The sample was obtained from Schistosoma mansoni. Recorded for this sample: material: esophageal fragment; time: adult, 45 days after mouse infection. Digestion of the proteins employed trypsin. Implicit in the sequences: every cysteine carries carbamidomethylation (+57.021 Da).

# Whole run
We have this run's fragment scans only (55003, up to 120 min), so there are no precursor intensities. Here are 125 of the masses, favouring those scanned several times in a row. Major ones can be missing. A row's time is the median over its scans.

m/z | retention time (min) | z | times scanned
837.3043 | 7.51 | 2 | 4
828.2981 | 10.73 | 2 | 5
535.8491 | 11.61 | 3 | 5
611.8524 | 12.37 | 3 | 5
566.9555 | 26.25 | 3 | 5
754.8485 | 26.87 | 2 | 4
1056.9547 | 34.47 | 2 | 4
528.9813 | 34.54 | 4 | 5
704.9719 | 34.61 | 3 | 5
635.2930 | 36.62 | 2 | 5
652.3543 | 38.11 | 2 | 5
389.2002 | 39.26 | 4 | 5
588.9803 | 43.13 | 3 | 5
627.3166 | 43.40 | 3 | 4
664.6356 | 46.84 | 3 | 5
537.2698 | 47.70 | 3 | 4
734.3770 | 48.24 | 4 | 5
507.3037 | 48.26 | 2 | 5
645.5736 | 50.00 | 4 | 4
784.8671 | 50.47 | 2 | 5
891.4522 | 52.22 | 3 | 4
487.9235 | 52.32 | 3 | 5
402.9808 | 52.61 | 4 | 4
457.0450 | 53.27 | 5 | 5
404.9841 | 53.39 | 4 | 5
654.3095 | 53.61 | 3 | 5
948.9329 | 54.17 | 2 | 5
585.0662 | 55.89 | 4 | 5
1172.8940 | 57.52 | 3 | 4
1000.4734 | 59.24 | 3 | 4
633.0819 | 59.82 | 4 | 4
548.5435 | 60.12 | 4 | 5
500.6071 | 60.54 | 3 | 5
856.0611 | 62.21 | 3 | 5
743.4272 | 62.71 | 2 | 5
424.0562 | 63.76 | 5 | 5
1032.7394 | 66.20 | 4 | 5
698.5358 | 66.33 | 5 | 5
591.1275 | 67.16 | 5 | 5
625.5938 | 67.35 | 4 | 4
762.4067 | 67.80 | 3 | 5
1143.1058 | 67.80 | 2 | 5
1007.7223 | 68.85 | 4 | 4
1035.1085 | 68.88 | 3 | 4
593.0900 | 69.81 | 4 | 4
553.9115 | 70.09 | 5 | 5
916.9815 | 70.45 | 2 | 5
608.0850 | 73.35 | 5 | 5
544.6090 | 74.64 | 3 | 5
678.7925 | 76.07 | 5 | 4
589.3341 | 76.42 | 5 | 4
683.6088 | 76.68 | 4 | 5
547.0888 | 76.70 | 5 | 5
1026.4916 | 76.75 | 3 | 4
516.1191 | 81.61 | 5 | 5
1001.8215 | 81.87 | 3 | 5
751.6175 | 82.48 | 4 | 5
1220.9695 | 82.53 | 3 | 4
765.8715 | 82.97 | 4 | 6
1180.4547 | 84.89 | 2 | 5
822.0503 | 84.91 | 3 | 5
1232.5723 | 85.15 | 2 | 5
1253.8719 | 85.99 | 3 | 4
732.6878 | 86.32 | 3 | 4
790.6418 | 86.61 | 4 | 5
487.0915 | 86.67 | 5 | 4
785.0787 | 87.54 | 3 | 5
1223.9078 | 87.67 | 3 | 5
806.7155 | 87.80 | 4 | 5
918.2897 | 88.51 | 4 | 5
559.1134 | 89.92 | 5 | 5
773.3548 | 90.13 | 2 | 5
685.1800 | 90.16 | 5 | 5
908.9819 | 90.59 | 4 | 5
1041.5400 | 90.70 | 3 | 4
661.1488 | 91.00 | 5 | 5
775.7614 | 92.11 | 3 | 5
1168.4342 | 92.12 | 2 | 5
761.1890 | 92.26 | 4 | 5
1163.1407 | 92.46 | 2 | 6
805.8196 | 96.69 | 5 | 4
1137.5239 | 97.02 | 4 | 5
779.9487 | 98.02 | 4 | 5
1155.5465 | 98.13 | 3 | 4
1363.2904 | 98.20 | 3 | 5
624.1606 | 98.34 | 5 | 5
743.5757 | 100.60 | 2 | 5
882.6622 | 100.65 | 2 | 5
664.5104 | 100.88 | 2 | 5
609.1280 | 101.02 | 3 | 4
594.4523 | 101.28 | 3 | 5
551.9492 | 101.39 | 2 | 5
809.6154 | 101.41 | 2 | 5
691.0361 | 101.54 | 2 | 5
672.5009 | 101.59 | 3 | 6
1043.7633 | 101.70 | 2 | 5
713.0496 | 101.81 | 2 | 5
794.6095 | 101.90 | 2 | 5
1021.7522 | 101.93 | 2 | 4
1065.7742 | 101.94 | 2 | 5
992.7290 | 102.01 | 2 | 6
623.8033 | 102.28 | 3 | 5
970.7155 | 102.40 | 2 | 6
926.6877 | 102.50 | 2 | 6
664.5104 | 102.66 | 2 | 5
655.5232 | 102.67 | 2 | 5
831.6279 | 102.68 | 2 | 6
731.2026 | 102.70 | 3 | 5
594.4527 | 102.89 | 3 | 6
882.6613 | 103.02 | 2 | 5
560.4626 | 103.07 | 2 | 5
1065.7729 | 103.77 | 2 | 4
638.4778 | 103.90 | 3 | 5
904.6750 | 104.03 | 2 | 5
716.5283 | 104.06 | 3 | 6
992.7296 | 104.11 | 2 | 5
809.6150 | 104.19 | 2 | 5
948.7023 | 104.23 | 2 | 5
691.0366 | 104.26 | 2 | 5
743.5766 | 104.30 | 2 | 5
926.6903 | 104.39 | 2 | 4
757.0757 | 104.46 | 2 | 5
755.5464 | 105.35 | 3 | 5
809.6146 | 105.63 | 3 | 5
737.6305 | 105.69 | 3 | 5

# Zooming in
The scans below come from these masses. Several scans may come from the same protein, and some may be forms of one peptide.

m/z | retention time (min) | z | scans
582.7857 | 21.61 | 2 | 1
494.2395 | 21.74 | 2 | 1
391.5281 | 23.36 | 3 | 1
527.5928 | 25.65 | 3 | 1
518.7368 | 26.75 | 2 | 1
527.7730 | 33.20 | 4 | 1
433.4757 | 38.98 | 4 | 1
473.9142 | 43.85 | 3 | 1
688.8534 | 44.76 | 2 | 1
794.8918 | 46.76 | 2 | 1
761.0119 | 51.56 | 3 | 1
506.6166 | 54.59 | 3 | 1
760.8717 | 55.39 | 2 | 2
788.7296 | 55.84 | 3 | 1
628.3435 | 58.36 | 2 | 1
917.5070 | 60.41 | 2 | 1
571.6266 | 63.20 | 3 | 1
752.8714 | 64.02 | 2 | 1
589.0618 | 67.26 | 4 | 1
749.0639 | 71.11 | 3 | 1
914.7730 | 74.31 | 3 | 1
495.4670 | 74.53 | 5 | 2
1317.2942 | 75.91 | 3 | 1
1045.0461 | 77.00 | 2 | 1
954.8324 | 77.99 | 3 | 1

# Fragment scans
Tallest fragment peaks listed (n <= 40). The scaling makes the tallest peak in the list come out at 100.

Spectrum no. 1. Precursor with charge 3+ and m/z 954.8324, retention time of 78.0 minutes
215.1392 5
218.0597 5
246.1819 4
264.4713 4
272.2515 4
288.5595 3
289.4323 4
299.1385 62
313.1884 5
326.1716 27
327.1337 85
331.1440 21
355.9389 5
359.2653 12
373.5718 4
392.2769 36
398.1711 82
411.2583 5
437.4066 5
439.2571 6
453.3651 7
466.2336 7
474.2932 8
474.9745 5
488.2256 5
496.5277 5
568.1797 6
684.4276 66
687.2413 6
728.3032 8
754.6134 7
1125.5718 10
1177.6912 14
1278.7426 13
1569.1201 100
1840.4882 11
Sequence: YYALCGLGGVLSCGLTHTGVVPLDLVK
Estimated confidence: very likely, 90%
Source protein: Phosphate carrier protein, mitochondrial (G4V6T6)
Matched peaks: b2 (327.1337) | b3 (398.1711) | y6 (684.4276) | a2 (299.1385) | int. PLD (326.1716) | int. LCG (331.1440) | y11 (1177.6912) | y12 (1278.7426) | y3 (359.2653) | y4 (474.2932) | b6 (728.3032) | int. PLDL (439.2571) | int. CG (218.0597) | int. LT (215.1392) | y2 (246.1819)

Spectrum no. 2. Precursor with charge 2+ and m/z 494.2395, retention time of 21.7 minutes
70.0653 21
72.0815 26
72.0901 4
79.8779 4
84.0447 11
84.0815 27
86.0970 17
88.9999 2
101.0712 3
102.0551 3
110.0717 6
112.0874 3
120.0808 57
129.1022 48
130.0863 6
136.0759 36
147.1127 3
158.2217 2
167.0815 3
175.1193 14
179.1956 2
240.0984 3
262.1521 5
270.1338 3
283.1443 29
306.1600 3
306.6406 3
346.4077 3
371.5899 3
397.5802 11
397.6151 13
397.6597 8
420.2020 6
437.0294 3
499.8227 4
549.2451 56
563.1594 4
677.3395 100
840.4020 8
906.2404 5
Sequence: FYKENMR
Estimated confidence: near certain, 99%
Source protein: Transforming growth factor-beta-induced protein ig-h3 (A0A3Q0KT37)
Matched peaks: y5 (677.3395) | imm F (120.0808) | y4 (549.2451) | imm Y (136.0759) | a2 (283.1443) | imm K-NH3 (84.0815) | y1 (175.1193) | imm E-H2O (84.0447) | y6 (840.4020) | y3 (420.2020) | y2 (306.1600) | imm R-NH3 (112.0874) | imm E (102.0551)

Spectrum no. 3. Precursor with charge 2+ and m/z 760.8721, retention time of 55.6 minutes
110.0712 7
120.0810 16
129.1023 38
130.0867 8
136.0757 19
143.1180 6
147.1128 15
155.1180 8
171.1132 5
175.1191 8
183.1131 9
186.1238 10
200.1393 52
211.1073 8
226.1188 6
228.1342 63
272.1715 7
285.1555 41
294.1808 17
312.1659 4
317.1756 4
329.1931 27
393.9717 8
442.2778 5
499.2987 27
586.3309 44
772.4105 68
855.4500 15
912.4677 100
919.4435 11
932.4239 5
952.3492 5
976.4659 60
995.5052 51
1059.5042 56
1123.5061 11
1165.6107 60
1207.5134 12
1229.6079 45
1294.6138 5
Sequence: NLGLM[+15.9949]GM[+15.9949]WSGLGPR
Estimated confidence: near certain, 99%
Source protein: Phosphate carrier protein, mitochondrial (G4V6T6)
Matched peaks: y9-CH4SO (912.4677) | y7 (772.4105) | b2 (228.1342) | y9 (976.4659) | y10-CH4SO (1059.5042) | a2 (200.1393) | y12-CH4SO (1229.6079) | y6 (586.3309) | b3 (285.1555) | y3 (329.1931) | y5 (499.2987) | y8-CH4SO (855.4500) | y10 (1123.5061) | y8 (919.4435) | y1 (175.1191) | b2-NH3 (211.1073) | y2 (272.1715) | int. LG-CO (143.1180) | y4 (442.2778) | int. LG (171.1132) | y3-NH3 (312.1659)

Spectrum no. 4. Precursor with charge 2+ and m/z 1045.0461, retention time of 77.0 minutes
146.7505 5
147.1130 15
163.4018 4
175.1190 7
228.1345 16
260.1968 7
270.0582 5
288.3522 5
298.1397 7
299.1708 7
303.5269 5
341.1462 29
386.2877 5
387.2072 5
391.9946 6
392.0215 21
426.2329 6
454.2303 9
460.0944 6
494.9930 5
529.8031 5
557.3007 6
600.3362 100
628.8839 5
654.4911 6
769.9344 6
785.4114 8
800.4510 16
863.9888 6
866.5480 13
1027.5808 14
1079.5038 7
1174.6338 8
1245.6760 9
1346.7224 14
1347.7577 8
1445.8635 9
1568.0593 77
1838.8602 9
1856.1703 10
Sequence: LNAESDLTAFVQSLPQDIK
Estimated confidence: near certain, 99%
Source protein: Transforming growth factor-beta-induced protein ig-h3 (A0A3Q0KT37)
Matched peaks: y5 (600.3362) | int. PQD (341.1462) | b2 (228.1345) | y7 (800.4510) | y1 (147.1130) | y12 (1346.7224) | y9 (1027.5808) | int. LPQD (454.2303) | y11 (1245.6760) | y10 (1174.6338) | y2 (260.1968) | b3 (299.1708) | int. QSLP (426.2329)

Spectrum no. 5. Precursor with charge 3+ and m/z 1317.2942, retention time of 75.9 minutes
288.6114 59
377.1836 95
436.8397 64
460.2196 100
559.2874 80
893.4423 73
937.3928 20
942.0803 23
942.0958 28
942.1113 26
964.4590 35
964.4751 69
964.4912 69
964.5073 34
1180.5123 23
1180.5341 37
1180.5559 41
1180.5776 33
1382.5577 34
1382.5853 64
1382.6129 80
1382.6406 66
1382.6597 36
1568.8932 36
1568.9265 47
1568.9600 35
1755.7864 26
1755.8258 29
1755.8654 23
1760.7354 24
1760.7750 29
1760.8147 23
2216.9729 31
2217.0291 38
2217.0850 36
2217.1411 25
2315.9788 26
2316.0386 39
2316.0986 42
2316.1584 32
Sequence: NVYTVFVPQQDDDIVSKEIDYVSDTDAVGTMVSSGR
Estimated confidence: toss-up, 60%
Alternatives: another sequence or form - toss-up, 40%
Source protein: Transforming growth factor-beta-induced protein ig-h3 (A0A3Q0KT37), if the peptide is right
Matched peaks: b4-H2O (460.2196) | b3 (377.1836) | y14 (1382.6129) | b5-H2O (559.2874) | y9 (893.4423) | y10 (964.4912) | y22 (2316.0986) | y12 (1180.5559) | y21 (2217.0291)

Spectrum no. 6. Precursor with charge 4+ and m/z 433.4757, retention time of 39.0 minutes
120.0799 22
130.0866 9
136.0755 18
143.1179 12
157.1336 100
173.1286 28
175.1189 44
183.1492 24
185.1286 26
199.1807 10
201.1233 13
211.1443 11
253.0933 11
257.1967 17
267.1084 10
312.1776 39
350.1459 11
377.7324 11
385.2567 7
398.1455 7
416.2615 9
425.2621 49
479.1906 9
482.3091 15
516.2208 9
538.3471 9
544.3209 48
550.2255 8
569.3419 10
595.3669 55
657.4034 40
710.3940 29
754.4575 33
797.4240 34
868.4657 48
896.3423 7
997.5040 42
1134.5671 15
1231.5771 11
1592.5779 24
Sequence: ALLSPDHEASN[+0.9840]GLIHR
Estimated confidence: near certain, 99%
Source protein: Transforming growth factor-beta-induced protein ig-h3 (A0A3Q0KT37)
Matched peaks: a2 (157.1336) | y5 (595.3669) | y3 (425.2621) | y8 (868.4657) | y1 (175.1189) | y9 (997.5040) | y2 (312.1776) | y7 (797.4240) | y6 (710.3940) | int. LS-CO (173.1286) | b2 (185.1286) | y10 (1134.5671) | int. LS (201.1233) | int. PDH (350.1459) | int. DH (253.0933) | y11-H2O (1231.5771) | int. HE (267.1084) | y4 (538.3471) | int. PDHE (479.1906) | int. PDHEA (550.2255)

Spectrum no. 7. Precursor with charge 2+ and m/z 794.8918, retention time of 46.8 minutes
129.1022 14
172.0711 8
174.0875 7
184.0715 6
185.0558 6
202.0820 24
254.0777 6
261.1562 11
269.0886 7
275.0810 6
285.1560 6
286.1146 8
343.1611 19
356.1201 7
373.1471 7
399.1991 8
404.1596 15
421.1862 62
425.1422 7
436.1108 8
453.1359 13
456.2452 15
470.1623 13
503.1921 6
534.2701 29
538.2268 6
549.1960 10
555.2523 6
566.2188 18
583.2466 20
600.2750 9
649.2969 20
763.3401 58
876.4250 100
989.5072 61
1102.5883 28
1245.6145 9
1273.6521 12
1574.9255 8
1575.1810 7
Sequence: NSNGNLIINDICNK
Estimated confidence: near certain, 99%
Source protein: Transforming growth factor-beta-induced protein ig-h3 (A0A3Q0KT37)
Matched peaks: y7 (876.4250) | y3 (421.1862) | y8 (989.5072) | y6 (763.3401) | y4 (534.2701) | y9 (1102.5883) | b2 (202.0820) | y5 (649.2969) | b6-NH3 (583.2466) | int. IND (343.1611) | y3-NH3 (404.1596) | int. IIND (456.2452) | y1-H2O (129.1022) | b5-NH3 (470.1623) | y11 (1273.6521) | y2 (261.1562) | b6 (600.2750) | int. NG (172.0711) | int. NGNL (399.1991) | int. NGN (286.1146) | a2 (174.0875) | b4-NH3 (356.1201) | b4 (373.1471) | int. CN (275.0810) | b2-NH3 (185.0558) | int. NDIC (503.1921) | int. GNL (285.1560) | b2-H2O (184.0715)

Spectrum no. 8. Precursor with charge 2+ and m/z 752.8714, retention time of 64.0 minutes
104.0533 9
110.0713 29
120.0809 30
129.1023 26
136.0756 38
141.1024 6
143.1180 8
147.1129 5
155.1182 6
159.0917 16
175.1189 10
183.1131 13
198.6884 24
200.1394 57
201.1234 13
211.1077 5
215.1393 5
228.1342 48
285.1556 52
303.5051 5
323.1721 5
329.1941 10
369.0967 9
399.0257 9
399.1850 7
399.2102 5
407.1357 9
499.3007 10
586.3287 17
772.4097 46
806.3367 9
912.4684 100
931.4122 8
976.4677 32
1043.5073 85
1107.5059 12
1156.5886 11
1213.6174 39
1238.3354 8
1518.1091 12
Relative to scan 3, the neutral mass is about 16.00 Da lighter. The peaks in common include that scan's b2, b3, y1, y3, y5, y6, y7 and y9. Shifted by that mass: scan 3's y10 to 1107.5059.
Sequence: NLGLMGM[+15.9949]WSGLGPR
Estimated confidence: near certain, 98%
Source protein: Phosphate carrier protein, mitochondrial (G4V6T6)
Matched peaks: y9-CH4SO (912.4684) | y10-CH4SO (1043.5073) | a2 (200.1394) | b3 (285.1556) | b2 (228.1342) | y7 (772.4097) | y12-CH4SO (1213.6174) | y9 (976.4677) | y6 (586.3287) | imm W (159.0917) | y10 (1107.5059) | y11-CH4SO (1156.5886) | y3 (329.1941) | y1 (175.1189) | y5 (499.3007) | imm M (104.0533) | b2-NH3 (211.1077)

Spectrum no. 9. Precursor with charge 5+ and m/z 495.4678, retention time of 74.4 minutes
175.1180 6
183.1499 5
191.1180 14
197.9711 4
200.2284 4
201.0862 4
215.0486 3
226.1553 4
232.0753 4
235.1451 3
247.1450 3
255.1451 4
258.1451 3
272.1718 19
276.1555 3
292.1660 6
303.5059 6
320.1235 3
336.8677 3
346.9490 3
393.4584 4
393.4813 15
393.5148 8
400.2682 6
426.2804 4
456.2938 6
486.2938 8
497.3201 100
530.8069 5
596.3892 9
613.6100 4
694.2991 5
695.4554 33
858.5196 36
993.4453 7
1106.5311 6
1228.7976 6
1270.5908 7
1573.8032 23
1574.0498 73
Sequence: FACFERTVEALYKYVVPKPR
Estimated confidence: very likely, 90%
Source protein: Phosphate carrier protein, mitochondrial (G4V6T6)
Matched peaks: y4 (497.3201) | y7 (858.5196) | y6 (695.4554) | y2 (272.1718) | a2 (191.1180) | y5 (596.3892) | y1 (175.1180) | int. YK (292.1660) | y3 (400.2682) | int. PK (226.1553) | y2-NH3 (255.1451) | int. AC (232.0753) | int. EA (201.0862)

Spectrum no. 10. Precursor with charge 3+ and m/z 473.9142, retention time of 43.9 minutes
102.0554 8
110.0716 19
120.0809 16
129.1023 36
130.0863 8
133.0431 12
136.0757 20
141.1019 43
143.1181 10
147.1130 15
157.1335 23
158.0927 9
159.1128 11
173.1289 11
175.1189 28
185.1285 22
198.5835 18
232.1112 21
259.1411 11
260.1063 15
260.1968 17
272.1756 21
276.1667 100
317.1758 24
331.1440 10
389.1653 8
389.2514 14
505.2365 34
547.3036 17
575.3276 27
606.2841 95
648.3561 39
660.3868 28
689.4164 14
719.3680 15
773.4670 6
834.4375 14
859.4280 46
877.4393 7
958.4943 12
Sequence: IAVCVGTITNDTR
Estimated confidence: near certain, 99%
Source protein: 60S ribosomal protein L18, putative (G4LUU2)
Matched peaks: y2 (276.1667) | y5 (606.2841) | y8-H2O (859.4280) | y4 (505.2365) | y1 (175.1189) | a2 (157.1335) | b2 (185.1285) | int. VC-CO (232.1112) | int. VC (260.1063) | y6 (719.3680) | y9-H2O (958.4943) | imm C(cam) (133.0431) | y2-NH3 (259.1411) | int. AVC (331.1440) | y1-NH3 (158.0927) | y8 (877.4393)

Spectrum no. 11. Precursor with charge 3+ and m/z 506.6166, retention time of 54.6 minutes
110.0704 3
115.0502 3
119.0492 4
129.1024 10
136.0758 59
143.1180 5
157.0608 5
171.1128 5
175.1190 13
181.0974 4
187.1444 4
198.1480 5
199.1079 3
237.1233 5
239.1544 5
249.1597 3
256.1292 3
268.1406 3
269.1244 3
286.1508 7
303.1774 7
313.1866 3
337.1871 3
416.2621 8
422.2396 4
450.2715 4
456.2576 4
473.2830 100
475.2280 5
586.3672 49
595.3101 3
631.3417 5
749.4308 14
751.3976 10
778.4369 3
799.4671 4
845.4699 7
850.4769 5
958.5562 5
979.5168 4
Sequence: VGPTLAETYIGIQR
Estimated confidence: near certain, 99%
Source protein: Transforming growth factor-beta-induced protein ig-h3 (A0A3Q0KT37)
Matched peaks: y4 (473.2830) | imm Y (136.0758) | y5 (586.3672) | y6 (749.4308) | y1 (175.1190) | b8-H2O (751.3976) | a2 (129.1024) | y3 (416.2621) | y2 (303.1774) | y2-NH3 (286.1508) | int. IG (171.1128) | y7 (850.4769) | int. IG-CO (143.1180) | int. PT-H2O (181.0974) | y4-NH3 (456.2576) | b5-H2O (450.2715) | y8 (979.5168) | int. GPT (256.1292) | b4-H2O (337.1871) | int. PT (199.1079)

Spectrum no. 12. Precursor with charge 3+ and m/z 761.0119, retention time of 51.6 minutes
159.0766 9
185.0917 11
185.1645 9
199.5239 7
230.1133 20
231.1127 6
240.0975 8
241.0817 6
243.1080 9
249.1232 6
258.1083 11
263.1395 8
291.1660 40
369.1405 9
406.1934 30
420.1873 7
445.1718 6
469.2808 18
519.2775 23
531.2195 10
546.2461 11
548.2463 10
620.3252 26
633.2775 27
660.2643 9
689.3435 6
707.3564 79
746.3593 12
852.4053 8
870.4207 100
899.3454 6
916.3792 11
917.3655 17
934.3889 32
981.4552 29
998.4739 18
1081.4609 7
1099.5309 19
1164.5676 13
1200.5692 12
Sequence: TGFNQEQEFTTQYSTLDGSK
Estimated confidence: near certain, 99%
Source protein: Transforming growth factor-beta-induced protein ig-h3 (A0A3Q0KT37)
Matched peaks: y8 (870.4207) | y7 (707.3564) | y3 (291.1660) | b8 (934.3889) | y4 (406.1934) | y9-NH3 (981.4552) | y6 (620.3252) | y5 (519.2775) | int. TQ (230.1133) | y10 (1099.5309) | y9 (998.4739) | b8-NH3 (917.3655) | y11 (1200.5692) | int. QE (258.1083) | b8-H2O (916.3792) | b5 (548.2463) | b5-NH3 (531.2195) | int. NQ (243.1080) | b2 (159.0766) | b6-NH3 (660.2643) | int. QE-H2O (240.0975) | y8-H2O (852.4053) | b4 (420.1873) | b9 (1081.4609) | y7-H2O (689.3435) | int. FT-H2O (231.1127) | int. FT (249.1232)

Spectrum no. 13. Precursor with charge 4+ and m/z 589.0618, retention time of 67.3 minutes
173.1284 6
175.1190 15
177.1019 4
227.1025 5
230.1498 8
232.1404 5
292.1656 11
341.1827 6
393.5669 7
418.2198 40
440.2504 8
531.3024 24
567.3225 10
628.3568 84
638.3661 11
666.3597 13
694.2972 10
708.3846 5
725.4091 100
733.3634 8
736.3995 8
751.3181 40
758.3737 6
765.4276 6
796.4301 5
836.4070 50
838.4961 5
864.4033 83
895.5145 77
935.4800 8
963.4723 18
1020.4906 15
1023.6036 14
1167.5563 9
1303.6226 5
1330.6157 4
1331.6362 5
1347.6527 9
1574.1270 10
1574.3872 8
Sequence: MYRNEGLVGFYKGLPPLWGR
Estimated confidence: near certain, 99%
Source protein: Phosphate carrier protein, mitochondrial (G4V6T6)
Matched peaks: y6 (725.4091) | y5 (628.3568) | b7 (864.4033) | y8 (895.5145) | a7 (836.4070) | b6 (751.3181) | y3 (418.2198) | y4 (531.3024) | b8 (963.4723) | b9 (1020.4906) | y1 (175.1190) | y9 (1023.6036) | int. YK (292.1656) | b5 (694.2972) | b10 (1167.5563) | a8 (935.4800) | b13++ (758.3737) | y6-NH3 (708.3846) | y7 (838.4961) | y2 (232.1404) | b11 (1330.6157)

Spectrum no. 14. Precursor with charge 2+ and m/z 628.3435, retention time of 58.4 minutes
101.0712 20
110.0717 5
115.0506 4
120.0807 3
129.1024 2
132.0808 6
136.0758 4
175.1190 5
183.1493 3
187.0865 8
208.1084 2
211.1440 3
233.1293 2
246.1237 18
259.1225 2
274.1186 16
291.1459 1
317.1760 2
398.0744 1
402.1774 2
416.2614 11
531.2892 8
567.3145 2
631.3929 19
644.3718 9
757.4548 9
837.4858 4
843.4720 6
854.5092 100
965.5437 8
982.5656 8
Sequence: SWQPIIDQLR
Estimated confidence: near certain, 99%
Source protein: Transforming growth factor-beta-induced protein ig-h3 (A0A3Q0KT37)
Matched peaks: y7 (854.5092) | imm Q (101.0712) | a2 (246.1237) | b2 (274.1186) | y3 (416.2614) | y5 (644.3718) | y6 (757.4548) | y4 (531.2892) | y8 (982.5656) | y8-NH3 (965.5437) | y1 (175.1190) | y7-NH3 (837.4858) | int. PI-CO (183.1493) | int. PI (211.1440) | int. PIIDQ (567.3145) | b3 (402.1774)

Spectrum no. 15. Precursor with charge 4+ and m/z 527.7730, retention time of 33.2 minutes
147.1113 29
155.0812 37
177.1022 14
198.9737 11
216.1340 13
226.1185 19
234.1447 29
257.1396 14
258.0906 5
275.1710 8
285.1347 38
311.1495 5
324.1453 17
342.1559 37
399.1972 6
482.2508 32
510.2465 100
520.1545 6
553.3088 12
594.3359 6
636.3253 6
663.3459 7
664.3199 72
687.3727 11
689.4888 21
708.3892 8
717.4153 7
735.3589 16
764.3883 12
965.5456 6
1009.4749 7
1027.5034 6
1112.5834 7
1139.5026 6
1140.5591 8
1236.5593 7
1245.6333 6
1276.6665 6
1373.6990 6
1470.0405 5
Sequence: HFGPAPGAPSSHTRPYTISK
Estimated confidence: near certain, 99%
Source protein: 60S ribosomal protein L18, putative (G4LUU2)
Matched peaks: b5 (510.2465) | b7 (664.3199) | b2 (285.1347) | b3 (342.1559) | int. GP (155.0812) | y13+++ (482.2508) | y1 (147.1113) | y2 (234.1447) | int. GPA (226.1185) | b3-H2O (324.1453) | b8 (735.3589) | a2 (257.1396) | y2-H2O (216.1340) | y12++ (687.3727) | y6 (708.3892) | y8 (965.5456) | a7 (636.3253) | y12 (1373.6990) | y11 (1276.6665)

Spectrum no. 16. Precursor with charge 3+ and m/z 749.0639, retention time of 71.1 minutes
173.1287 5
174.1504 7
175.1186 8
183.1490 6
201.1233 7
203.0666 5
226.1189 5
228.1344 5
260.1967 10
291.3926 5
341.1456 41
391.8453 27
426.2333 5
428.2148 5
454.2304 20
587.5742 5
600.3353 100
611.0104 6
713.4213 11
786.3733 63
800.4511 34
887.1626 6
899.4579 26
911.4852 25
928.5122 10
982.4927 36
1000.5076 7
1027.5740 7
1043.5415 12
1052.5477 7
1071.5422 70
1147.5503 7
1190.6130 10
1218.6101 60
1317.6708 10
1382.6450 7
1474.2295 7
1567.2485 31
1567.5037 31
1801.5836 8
Against scan 4, the neutral mass is about 156.09 Da heavier. The peaks in common include scan 4's y2, y5, y7 and y9.
Sequence: RLNAESDLTAFVQSLPQDIK
Estimated confidence: near certain, 99%
Source protein: Transforming growth factor-beta-induced protein ig-h3 (A0A3Q0KT37)
Matched peaks: y5 (600.3353) | b10 (1071.5422) | b7 (786.3733) | b11 (1218.6101) | int. PQD (341.1456) | b9-H2O (982.4927) | y7 (800.4511) | b8 (899.4579) | y8-NH3 (911.4852) | int. LPQD (454.2304) | a10 (1043.5415) | y6 (713.4213) | y8 (928.5122) | b12 (1317.6708) | y2 (260.1967) | a11 (1190.6130) | int. SL (201.1233) | b9 (1000.5076) | y9 (1027.5740) | int. PQ (226.1189) | int. LNAE (428.2148) | int. SD (203.0666) | int. SL-CO (173.1287) | int. LN (228.1344) | int. QSLP (426.2333)

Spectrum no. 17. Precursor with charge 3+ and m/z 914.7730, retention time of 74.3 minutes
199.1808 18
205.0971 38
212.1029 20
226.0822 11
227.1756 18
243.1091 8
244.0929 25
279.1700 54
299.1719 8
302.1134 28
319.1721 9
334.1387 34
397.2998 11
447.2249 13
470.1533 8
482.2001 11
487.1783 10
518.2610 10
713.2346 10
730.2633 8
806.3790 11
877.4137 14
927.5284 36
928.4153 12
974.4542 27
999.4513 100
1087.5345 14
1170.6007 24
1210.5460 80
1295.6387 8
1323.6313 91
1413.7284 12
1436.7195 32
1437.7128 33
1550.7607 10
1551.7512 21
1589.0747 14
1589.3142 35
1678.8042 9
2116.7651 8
Sequence: GFELASADHAPNILNQDENEGQILF
Estimated confidence: near certain, 99%
Source protein: Putative atp synthase subunit d (G4VGY6)
Matched peaks: b10 (999.4513) | b13 (1323.6313) | b12 (1210.5460) | y2 (279.1700) | b2 (205.0971) | b3 (334.1387) | b14 iso1 (1437.7128) | b14 (1436.7195) | int. QD (244.0929) | int. PN (212.1029) | int. IL (227.1756) | int. IL-CO (199.1808) | b4 (447.2249) | b9 (928.4153) | b5 (518.2610) | int. NQDE (487.1783) | b15 (1550.7607) | b16 (1678.8042) | a13 (1295.6387) | int. NQ (243.1091) | int. GQI (299.1719)

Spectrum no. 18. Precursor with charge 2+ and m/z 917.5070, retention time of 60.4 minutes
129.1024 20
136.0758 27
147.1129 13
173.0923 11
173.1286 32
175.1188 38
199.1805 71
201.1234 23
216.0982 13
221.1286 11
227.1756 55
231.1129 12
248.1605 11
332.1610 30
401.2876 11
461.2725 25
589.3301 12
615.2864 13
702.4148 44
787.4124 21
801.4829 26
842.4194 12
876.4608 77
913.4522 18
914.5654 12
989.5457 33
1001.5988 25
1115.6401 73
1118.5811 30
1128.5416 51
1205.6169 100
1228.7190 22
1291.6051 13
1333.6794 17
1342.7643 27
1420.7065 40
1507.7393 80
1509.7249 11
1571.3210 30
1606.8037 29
Sequence: FTTAANINSLVLQNVTK
Estimated confidence: near certain, 99%
Source protein: Putative atp synthase subunit d (G4VGY6)
Matched peaks: y10 (1115.6401) | y6 (702.4148) | b3-H2O (332.1610) | y12 (1342.7643) | y7 (801.4829) | y4 (461.2725) | y9 (1001.5988) | y11 (1228.7190) | y1-H2O (129.1024) | y1 (147.1129) | y5 (589.3301) | y8 (914.5654) | b2-H2O (231.1129) | y2 (248.1605) | a2 (221.1286)
Likely also present: SIEELKEEQEQLYSQANLYYNR (3+), giving y1 (175.1188) | b2 (201.1234) | y4 (615.2864) | y6 (842.4194) | y7 (913.4522) | y9 (1128.5416) | y10 (1291.6051)

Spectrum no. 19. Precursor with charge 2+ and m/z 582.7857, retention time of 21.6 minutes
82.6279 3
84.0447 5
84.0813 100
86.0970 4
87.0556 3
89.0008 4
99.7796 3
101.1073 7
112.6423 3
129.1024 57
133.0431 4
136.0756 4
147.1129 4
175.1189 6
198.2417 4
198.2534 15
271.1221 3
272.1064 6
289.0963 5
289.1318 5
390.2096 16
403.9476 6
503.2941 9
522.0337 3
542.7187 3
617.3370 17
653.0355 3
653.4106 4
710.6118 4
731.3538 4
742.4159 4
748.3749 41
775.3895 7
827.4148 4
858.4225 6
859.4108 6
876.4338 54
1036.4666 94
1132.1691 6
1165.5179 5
Sequence: KCQMNLGTGR
Estimated confidence: near certain, 99%
Source protein: Transforming growth factor-beta-induced protein ig-h3 (A0A3Q0KT37)
Matched peaks: imm K-NH3 (84.0813) | y9 (1036.4666) | y8 (876.4338) | y7 (748.3749) | y6 (617.3370) | y4 (390.2096) | y5 (503.2941) | a1 (101.1073) | b2-NH3 (272.1064) | y8-H2O (858.4225) | y8-NH3 (859.4108) | y1 (175.1189) | b2 (289.1318) | imm Q-NH3 (84.0447) | int. CQ (289.0963) | y7-NH3 (731.3538) | imm C(cam) (133.0431) | imm L/I (86.0970) | imm N (87.0556) | b2-H2O (271.1221)

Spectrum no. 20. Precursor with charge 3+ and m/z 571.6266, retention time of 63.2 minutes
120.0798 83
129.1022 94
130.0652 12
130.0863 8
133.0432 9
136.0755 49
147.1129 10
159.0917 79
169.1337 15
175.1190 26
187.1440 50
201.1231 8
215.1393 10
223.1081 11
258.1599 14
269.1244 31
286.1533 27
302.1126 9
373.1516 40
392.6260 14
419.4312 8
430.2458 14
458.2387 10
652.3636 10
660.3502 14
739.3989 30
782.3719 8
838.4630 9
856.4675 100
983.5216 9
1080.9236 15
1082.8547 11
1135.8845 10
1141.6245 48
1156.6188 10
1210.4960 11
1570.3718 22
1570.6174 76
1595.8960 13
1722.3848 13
Sequence: TLGWICGSVSYLQTK
Estimated confidence: very likely, 90%
Source protein: Transforming growth factor-beta-induced protein ig-h3 (A0A3Q0KT37)
Matched peaks: y1-H2O (129.1022) | imm W (159.0917) | a2 (187.1440) | imm Y (136.0755) | y6 (739.3989) | a4 (430.2458) | y5 (652.3636) | b2 (215.1393) | b4 (458.2387) | y1 (147.1129) | imm C(cam) (133.0432) | y7 (838.4630) | y1-NH3 (130.0863)

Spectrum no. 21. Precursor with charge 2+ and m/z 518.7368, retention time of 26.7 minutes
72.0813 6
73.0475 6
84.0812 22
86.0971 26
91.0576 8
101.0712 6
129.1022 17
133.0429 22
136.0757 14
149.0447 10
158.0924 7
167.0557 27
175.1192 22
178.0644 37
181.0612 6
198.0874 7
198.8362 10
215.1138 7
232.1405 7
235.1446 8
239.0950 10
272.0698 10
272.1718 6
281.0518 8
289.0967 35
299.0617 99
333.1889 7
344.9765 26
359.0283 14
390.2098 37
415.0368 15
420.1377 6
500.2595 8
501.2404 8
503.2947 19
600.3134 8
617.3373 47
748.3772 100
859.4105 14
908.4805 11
Compared with scan 19, this peptide measures about 128.10 Da lighter. Recurring here: that scan's y1, y4, y5, y6 and y7.
Sequence: CQMNLGTGR
Estimated confidence: near certain, 99%
Source protein: Transforming growth factor-beta-induced protein ig-h3 (A0A3Q0KT37)
Matched peaks: y7 (748.3772) | y6 (617.3373) | y4 (390.2098) | b2 (289.0967) | imm L/I (86.0971) | a1 (133.0429) | y1 (175.1192) | y5 (503.2947) | y8-NH3 (859.4105) | b2-NH3 (272.0698) | y6-NH3 (600.3134) | y2-NH3 (215.1138) | y1-NH3 (158.0924) | y3 (333.1889) | y2 (232.1405) | imm Q (101.0712) | b3 (420.1377)

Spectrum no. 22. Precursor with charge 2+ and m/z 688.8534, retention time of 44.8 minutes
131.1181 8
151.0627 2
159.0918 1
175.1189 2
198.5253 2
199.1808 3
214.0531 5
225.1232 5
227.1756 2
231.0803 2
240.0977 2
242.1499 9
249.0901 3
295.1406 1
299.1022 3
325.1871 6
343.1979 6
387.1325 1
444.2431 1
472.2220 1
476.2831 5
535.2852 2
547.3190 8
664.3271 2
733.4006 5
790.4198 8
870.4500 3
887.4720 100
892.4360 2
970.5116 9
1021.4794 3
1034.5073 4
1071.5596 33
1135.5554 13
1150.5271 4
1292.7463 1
Sequence: IQTM[+15.9949]PGWASTLR
Estimated confidence: near certain, 99%
Source protein: Phosphate carrier protein, mitochondrial (G4V6T6)
Matched peaks: y8 (887.4720) | y10-CH4SO (1071.5596) | y10 (1135.5554) | b2 (242.1499) | y9-CH4SO (970.5116) | y5 (547.3190) | y7 (790.4198) | b3-H2O (325.1871) | b3 (343.1979) | y6 (733.4006) | b2-NH3 (225.1232) | y4 (476.2831) | y9 (1034.5073) | int. TM[+15.9949] (249.0901) | y8-NH3 (870.4500) | y1 (175.1189) | int. TM[+15.9949]-H2O (231.0803) | imm W (159.0918) | b4-H2O (472.2220) | y8++ (444.2431)
Likely also present: LLEEDLEVSSSR (2+), giving b2 (227.1756) | y5 (535.2852) | y6 (664.3271) | y8 (892.4360) | y9 (1021.4794) | y10 (1150.5271)

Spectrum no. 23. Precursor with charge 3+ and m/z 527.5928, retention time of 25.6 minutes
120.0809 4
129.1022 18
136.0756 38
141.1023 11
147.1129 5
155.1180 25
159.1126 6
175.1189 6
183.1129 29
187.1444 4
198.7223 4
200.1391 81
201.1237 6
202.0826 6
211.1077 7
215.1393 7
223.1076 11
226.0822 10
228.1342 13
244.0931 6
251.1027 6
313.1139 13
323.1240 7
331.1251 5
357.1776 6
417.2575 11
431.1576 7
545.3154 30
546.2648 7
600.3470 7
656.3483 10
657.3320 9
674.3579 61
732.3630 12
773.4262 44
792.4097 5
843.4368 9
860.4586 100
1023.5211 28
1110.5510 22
Sequence: NLENSYSVEQNRK
Estimated confidence: near certain, 99%
Source protein: Transforming growth factor-beta-induced protein ig-h3 (A0A3Q0KT37)
Matched peaks: y7 (860.4586) | a2 (200.1391) | y5 (674.3579) | y6 (773.4262) | imm Y (136.0756) | y4 (545.3154) | y8 (1023.5211) | y9 (1110.5510) | y1-H2O (129.1022) | b2 (228.1342) | int. ENS-H2O (313.1139) | int. SY-CO (223.1076) | y3 (417.2575) | y5-H2O (656.3483) | int. EN-H2O (226.0822) | y5-NH3 (657.3320) | y7-NH3 (843.4368) | b2-NH3 (211.1077) | int. SY (251.1027) | int. NS (202.0826) | b3 (357.1776) | int. EN (244.0931) | int. ENS (331.1251) | y1 (147.1129)

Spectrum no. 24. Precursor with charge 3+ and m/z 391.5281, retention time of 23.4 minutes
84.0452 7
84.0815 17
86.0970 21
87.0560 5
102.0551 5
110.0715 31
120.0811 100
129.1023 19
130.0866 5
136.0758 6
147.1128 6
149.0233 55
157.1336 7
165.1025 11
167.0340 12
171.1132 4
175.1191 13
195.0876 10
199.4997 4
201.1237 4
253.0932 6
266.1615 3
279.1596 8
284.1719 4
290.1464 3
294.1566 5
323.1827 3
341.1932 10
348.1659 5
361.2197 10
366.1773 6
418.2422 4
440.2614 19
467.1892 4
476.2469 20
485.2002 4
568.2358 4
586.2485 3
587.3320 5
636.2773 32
Sequence: TPDGNTFVGHK
Estimated confidence: near certain, 99%
Source protein: Transforming growth factor-beta-induced protein ig-h3 (A0A3Q0KT37)
Matched peaks: imm F (120.0811) | imm H (110.0715) | y4 (440.2614) | y1-H2O (129.1023) | imm K-NH3 (84.0815) | y3 (341.1932) | y1 (147.1128) | int. VGH (294.1566) | imm N (87.0560) | y5 (587.3320) | y1-NH3 (130.0866) | y2 (284.1719) | b5 (485.2002) | b6-H2O (568.2358) | b5-H2O (467.1892) | a2 (171.1132) | b6 (586.2485) | y2-H2O (266.1615) | y3-H2O (323.1827)

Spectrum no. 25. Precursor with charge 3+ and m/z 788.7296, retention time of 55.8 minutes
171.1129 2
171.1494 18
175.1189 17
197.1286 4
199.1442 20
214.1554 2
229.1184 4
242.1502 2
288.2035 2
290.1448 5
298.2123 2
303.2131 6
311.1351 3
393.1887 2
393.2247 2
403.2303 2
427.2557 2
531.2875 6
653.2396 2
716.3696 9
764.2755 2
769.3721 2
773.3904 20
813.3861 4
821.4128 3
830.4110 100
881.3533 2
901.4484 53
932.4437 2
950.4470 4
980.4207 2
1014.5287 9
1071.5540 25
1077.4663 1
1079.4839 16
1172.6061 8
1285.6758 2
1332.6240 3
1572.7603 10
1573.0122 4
Sequence: VVVEGSDTYELTGLAGGGQQIDR
Estimated confidence: near certain, 99%
Source protein: Putative atp synthase subunit d (G4VGY6)
Matched peaks: y8 (830.4110) | y9 (901.4484) | y11 (1071.5540) | b2 (199.1442) | y7 (773.3904) | a2 (171.1494) | y1 (175.1189) | b10 (1079.4839) | y6 (716.3696) | y10 (1014.5287) | y12 (1172.6061) | y4 (531.2875) | y2 (290.1448) | b9 (950.4470) | y8-NH3 (813.3861) | int. VE (229.1184) | b13-H2O (1332.6240) | b3 (298.2123) | y13 (1285.6758) | b8-H2O (769.3721) | int. QI (242.1502) | b9-H2O (932.4437) | y3 (403.2303) | int. GL (171.1129) | int. QI-CO (214.1554) | b4 (427.2557)

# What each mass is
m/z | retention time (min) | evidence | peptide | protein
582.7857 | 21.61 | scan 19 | KCQMNLGTGR | Transforming growth factor-beta-induced protein ig-h3 (A0A3Q0KT37)
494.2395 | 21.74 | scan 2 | FYKENMR | Transforming growth factor-beta-induced protein ig-h3 (A0A3Q0KT37)
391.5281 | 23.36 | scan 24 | TPDGNTFVGHK | Transforming growth factor-beta-induced protein ig-h3 (A0A3Q0KT37)
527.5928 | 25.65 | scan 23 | NLENSYSVEQNRK | Transforming growth factor-beta-induced protein ig-h3 (A0A3Q0KT37)
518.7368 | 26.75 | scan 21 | CQMNLGTGR | Transforming growth factor-beta-induced protein ig-h3 (A0A3Q0KT37)
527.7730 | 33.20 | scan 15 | HFGPAPGAPSSHTRPYTISK | 60S ribosomal protein L18, putative (G4LUU2)
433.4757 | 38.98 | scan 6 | ALLSPDHEASN[+0.9840]GLIHR | Transforming growth factor-beta-induced protein ig-h3 (A0A3Q0KT37)
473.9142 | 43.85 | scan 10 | IAVCVGTITNDTR | 60S ribosomal protein L18, putative (G4LUU2)
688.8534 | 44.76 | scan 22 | IQTM[+15.9949]PGWASTLR | Phosphate carrier protein, mitochondrial (G4V6T6)
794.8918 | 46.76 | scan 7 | NSNGNLIINDICNK | Transforming growth factor-beta-induced protein ig-h3 (A0A3Q0KT37)
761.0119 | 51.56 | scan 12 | TGFNQEQEFTTQYSTLDGSK | Transforming growth factor-beta-induced protein ig-h3 (A0A3Q0KT37)
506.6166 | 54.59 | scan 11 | VGPTLAETYIGIQR | Transforming growth factor-beta-induced protein ig-h3 (A0A3Q0KT37)
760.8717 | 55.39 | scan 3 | NLGLM[+15.9949]GM[+15.9949]WSGLGPR | Phosphate carrier protein, mitochondrial (G4V6T6)
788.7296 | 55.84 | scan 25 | VVVEGSDTYELTGLAGGGQQIDR | Putative atp synthase subunit d (G4VGY6)
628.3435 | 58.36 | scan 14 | SWQPIIDQLR | Transforming growth factor-beta-induced protein ig-h3 (A0A3Q0KT37)
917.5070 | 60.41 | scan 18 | FTTAANINSLVLQNVTK | Putative atp synthase subunit d (G4VGY6)
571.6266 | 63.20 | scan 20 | TLGWICGSVSYLQTK | Transforming growth factor-beta-induced protein ig-h3 (A0A3Q0KT37)
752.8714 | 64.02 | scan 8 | NLGLMGM[+15.9949]WSGLGPR | Phosphate carrier protein, mitochondrial (G4V6T6)
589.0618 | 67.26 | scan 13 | MYRNEGLVGFYKGLPPLWGR | Phosphate carrier protein, mitochondrial (G4V6T6)
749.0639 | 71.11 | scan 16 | RLNAESDLTAFVQSLPQDIK | Transforming growth factor-beta-induced protein ig-h3 (A0A3Q0KT37)
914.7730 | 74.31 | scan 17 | GFELASADHAPNILNQDENEGQILF | Putative atp synthase subunit d (G4VGY6)
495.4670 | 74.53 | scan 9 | FACFERTVEALYKYVVPKPR | Phosphate carrier protein, mitochondrial (G4V6T6)
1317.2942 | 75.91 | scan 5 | NVYTVFVPQQDDDIVSKEIDYVSDTDAVGTMVSSGR (uncertain) | Transforming growth factor-beta-induced protein ig-h3 (A0A3Q0KT37), if the peptide is right
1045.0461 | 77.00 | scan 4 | LNAESDLTAFVQSLPQDIK | Transforming growth factor-beta-induced protein ig-h3 (A0A3Q0KT37)
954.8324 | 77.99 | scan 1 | YYALCGLGGVLSCGLTHTGVVPLDLVK | Phosphate carrier protein, mitochondrial (G4V6T6)

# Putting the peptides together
- Scans 1, 3, 8, 9, 13 and 22: 5 peptides of Phosphate carrier protein, mitochondrial (G4V6T6). These scans cover residues 14-40, 140-151, 157-176, 185-204 and 255-268 of its 313 residues.
- Scans 2, 4, 6, 7, 11, 12, 14, 16, 19, 20, 21, 23 and 24: 13 peptides of Transforming growth factor-beta-induced protein ig-h3 (A0A3Q0KT37). These scans cover residues 44-58, 88-97, 195-210, 227-246, 306-333, 388-397, 413-419, 447-466, 563-575 and 621-631 of its 667 residues. Scan 5 may belong here too.
- Scans 10 and 15: 2 peptides of 60S ribosomal protein L18, putative (G4LUU2). These scans cover residues 79-91 and 151-170 of its 188 residues.
- Scans 17, 18 and 25: 3 peptides of Putative atp synthase subunit d (G4VGY6). These scans cover residues 75-91, 113-135 and 226-250 of its 250 residues.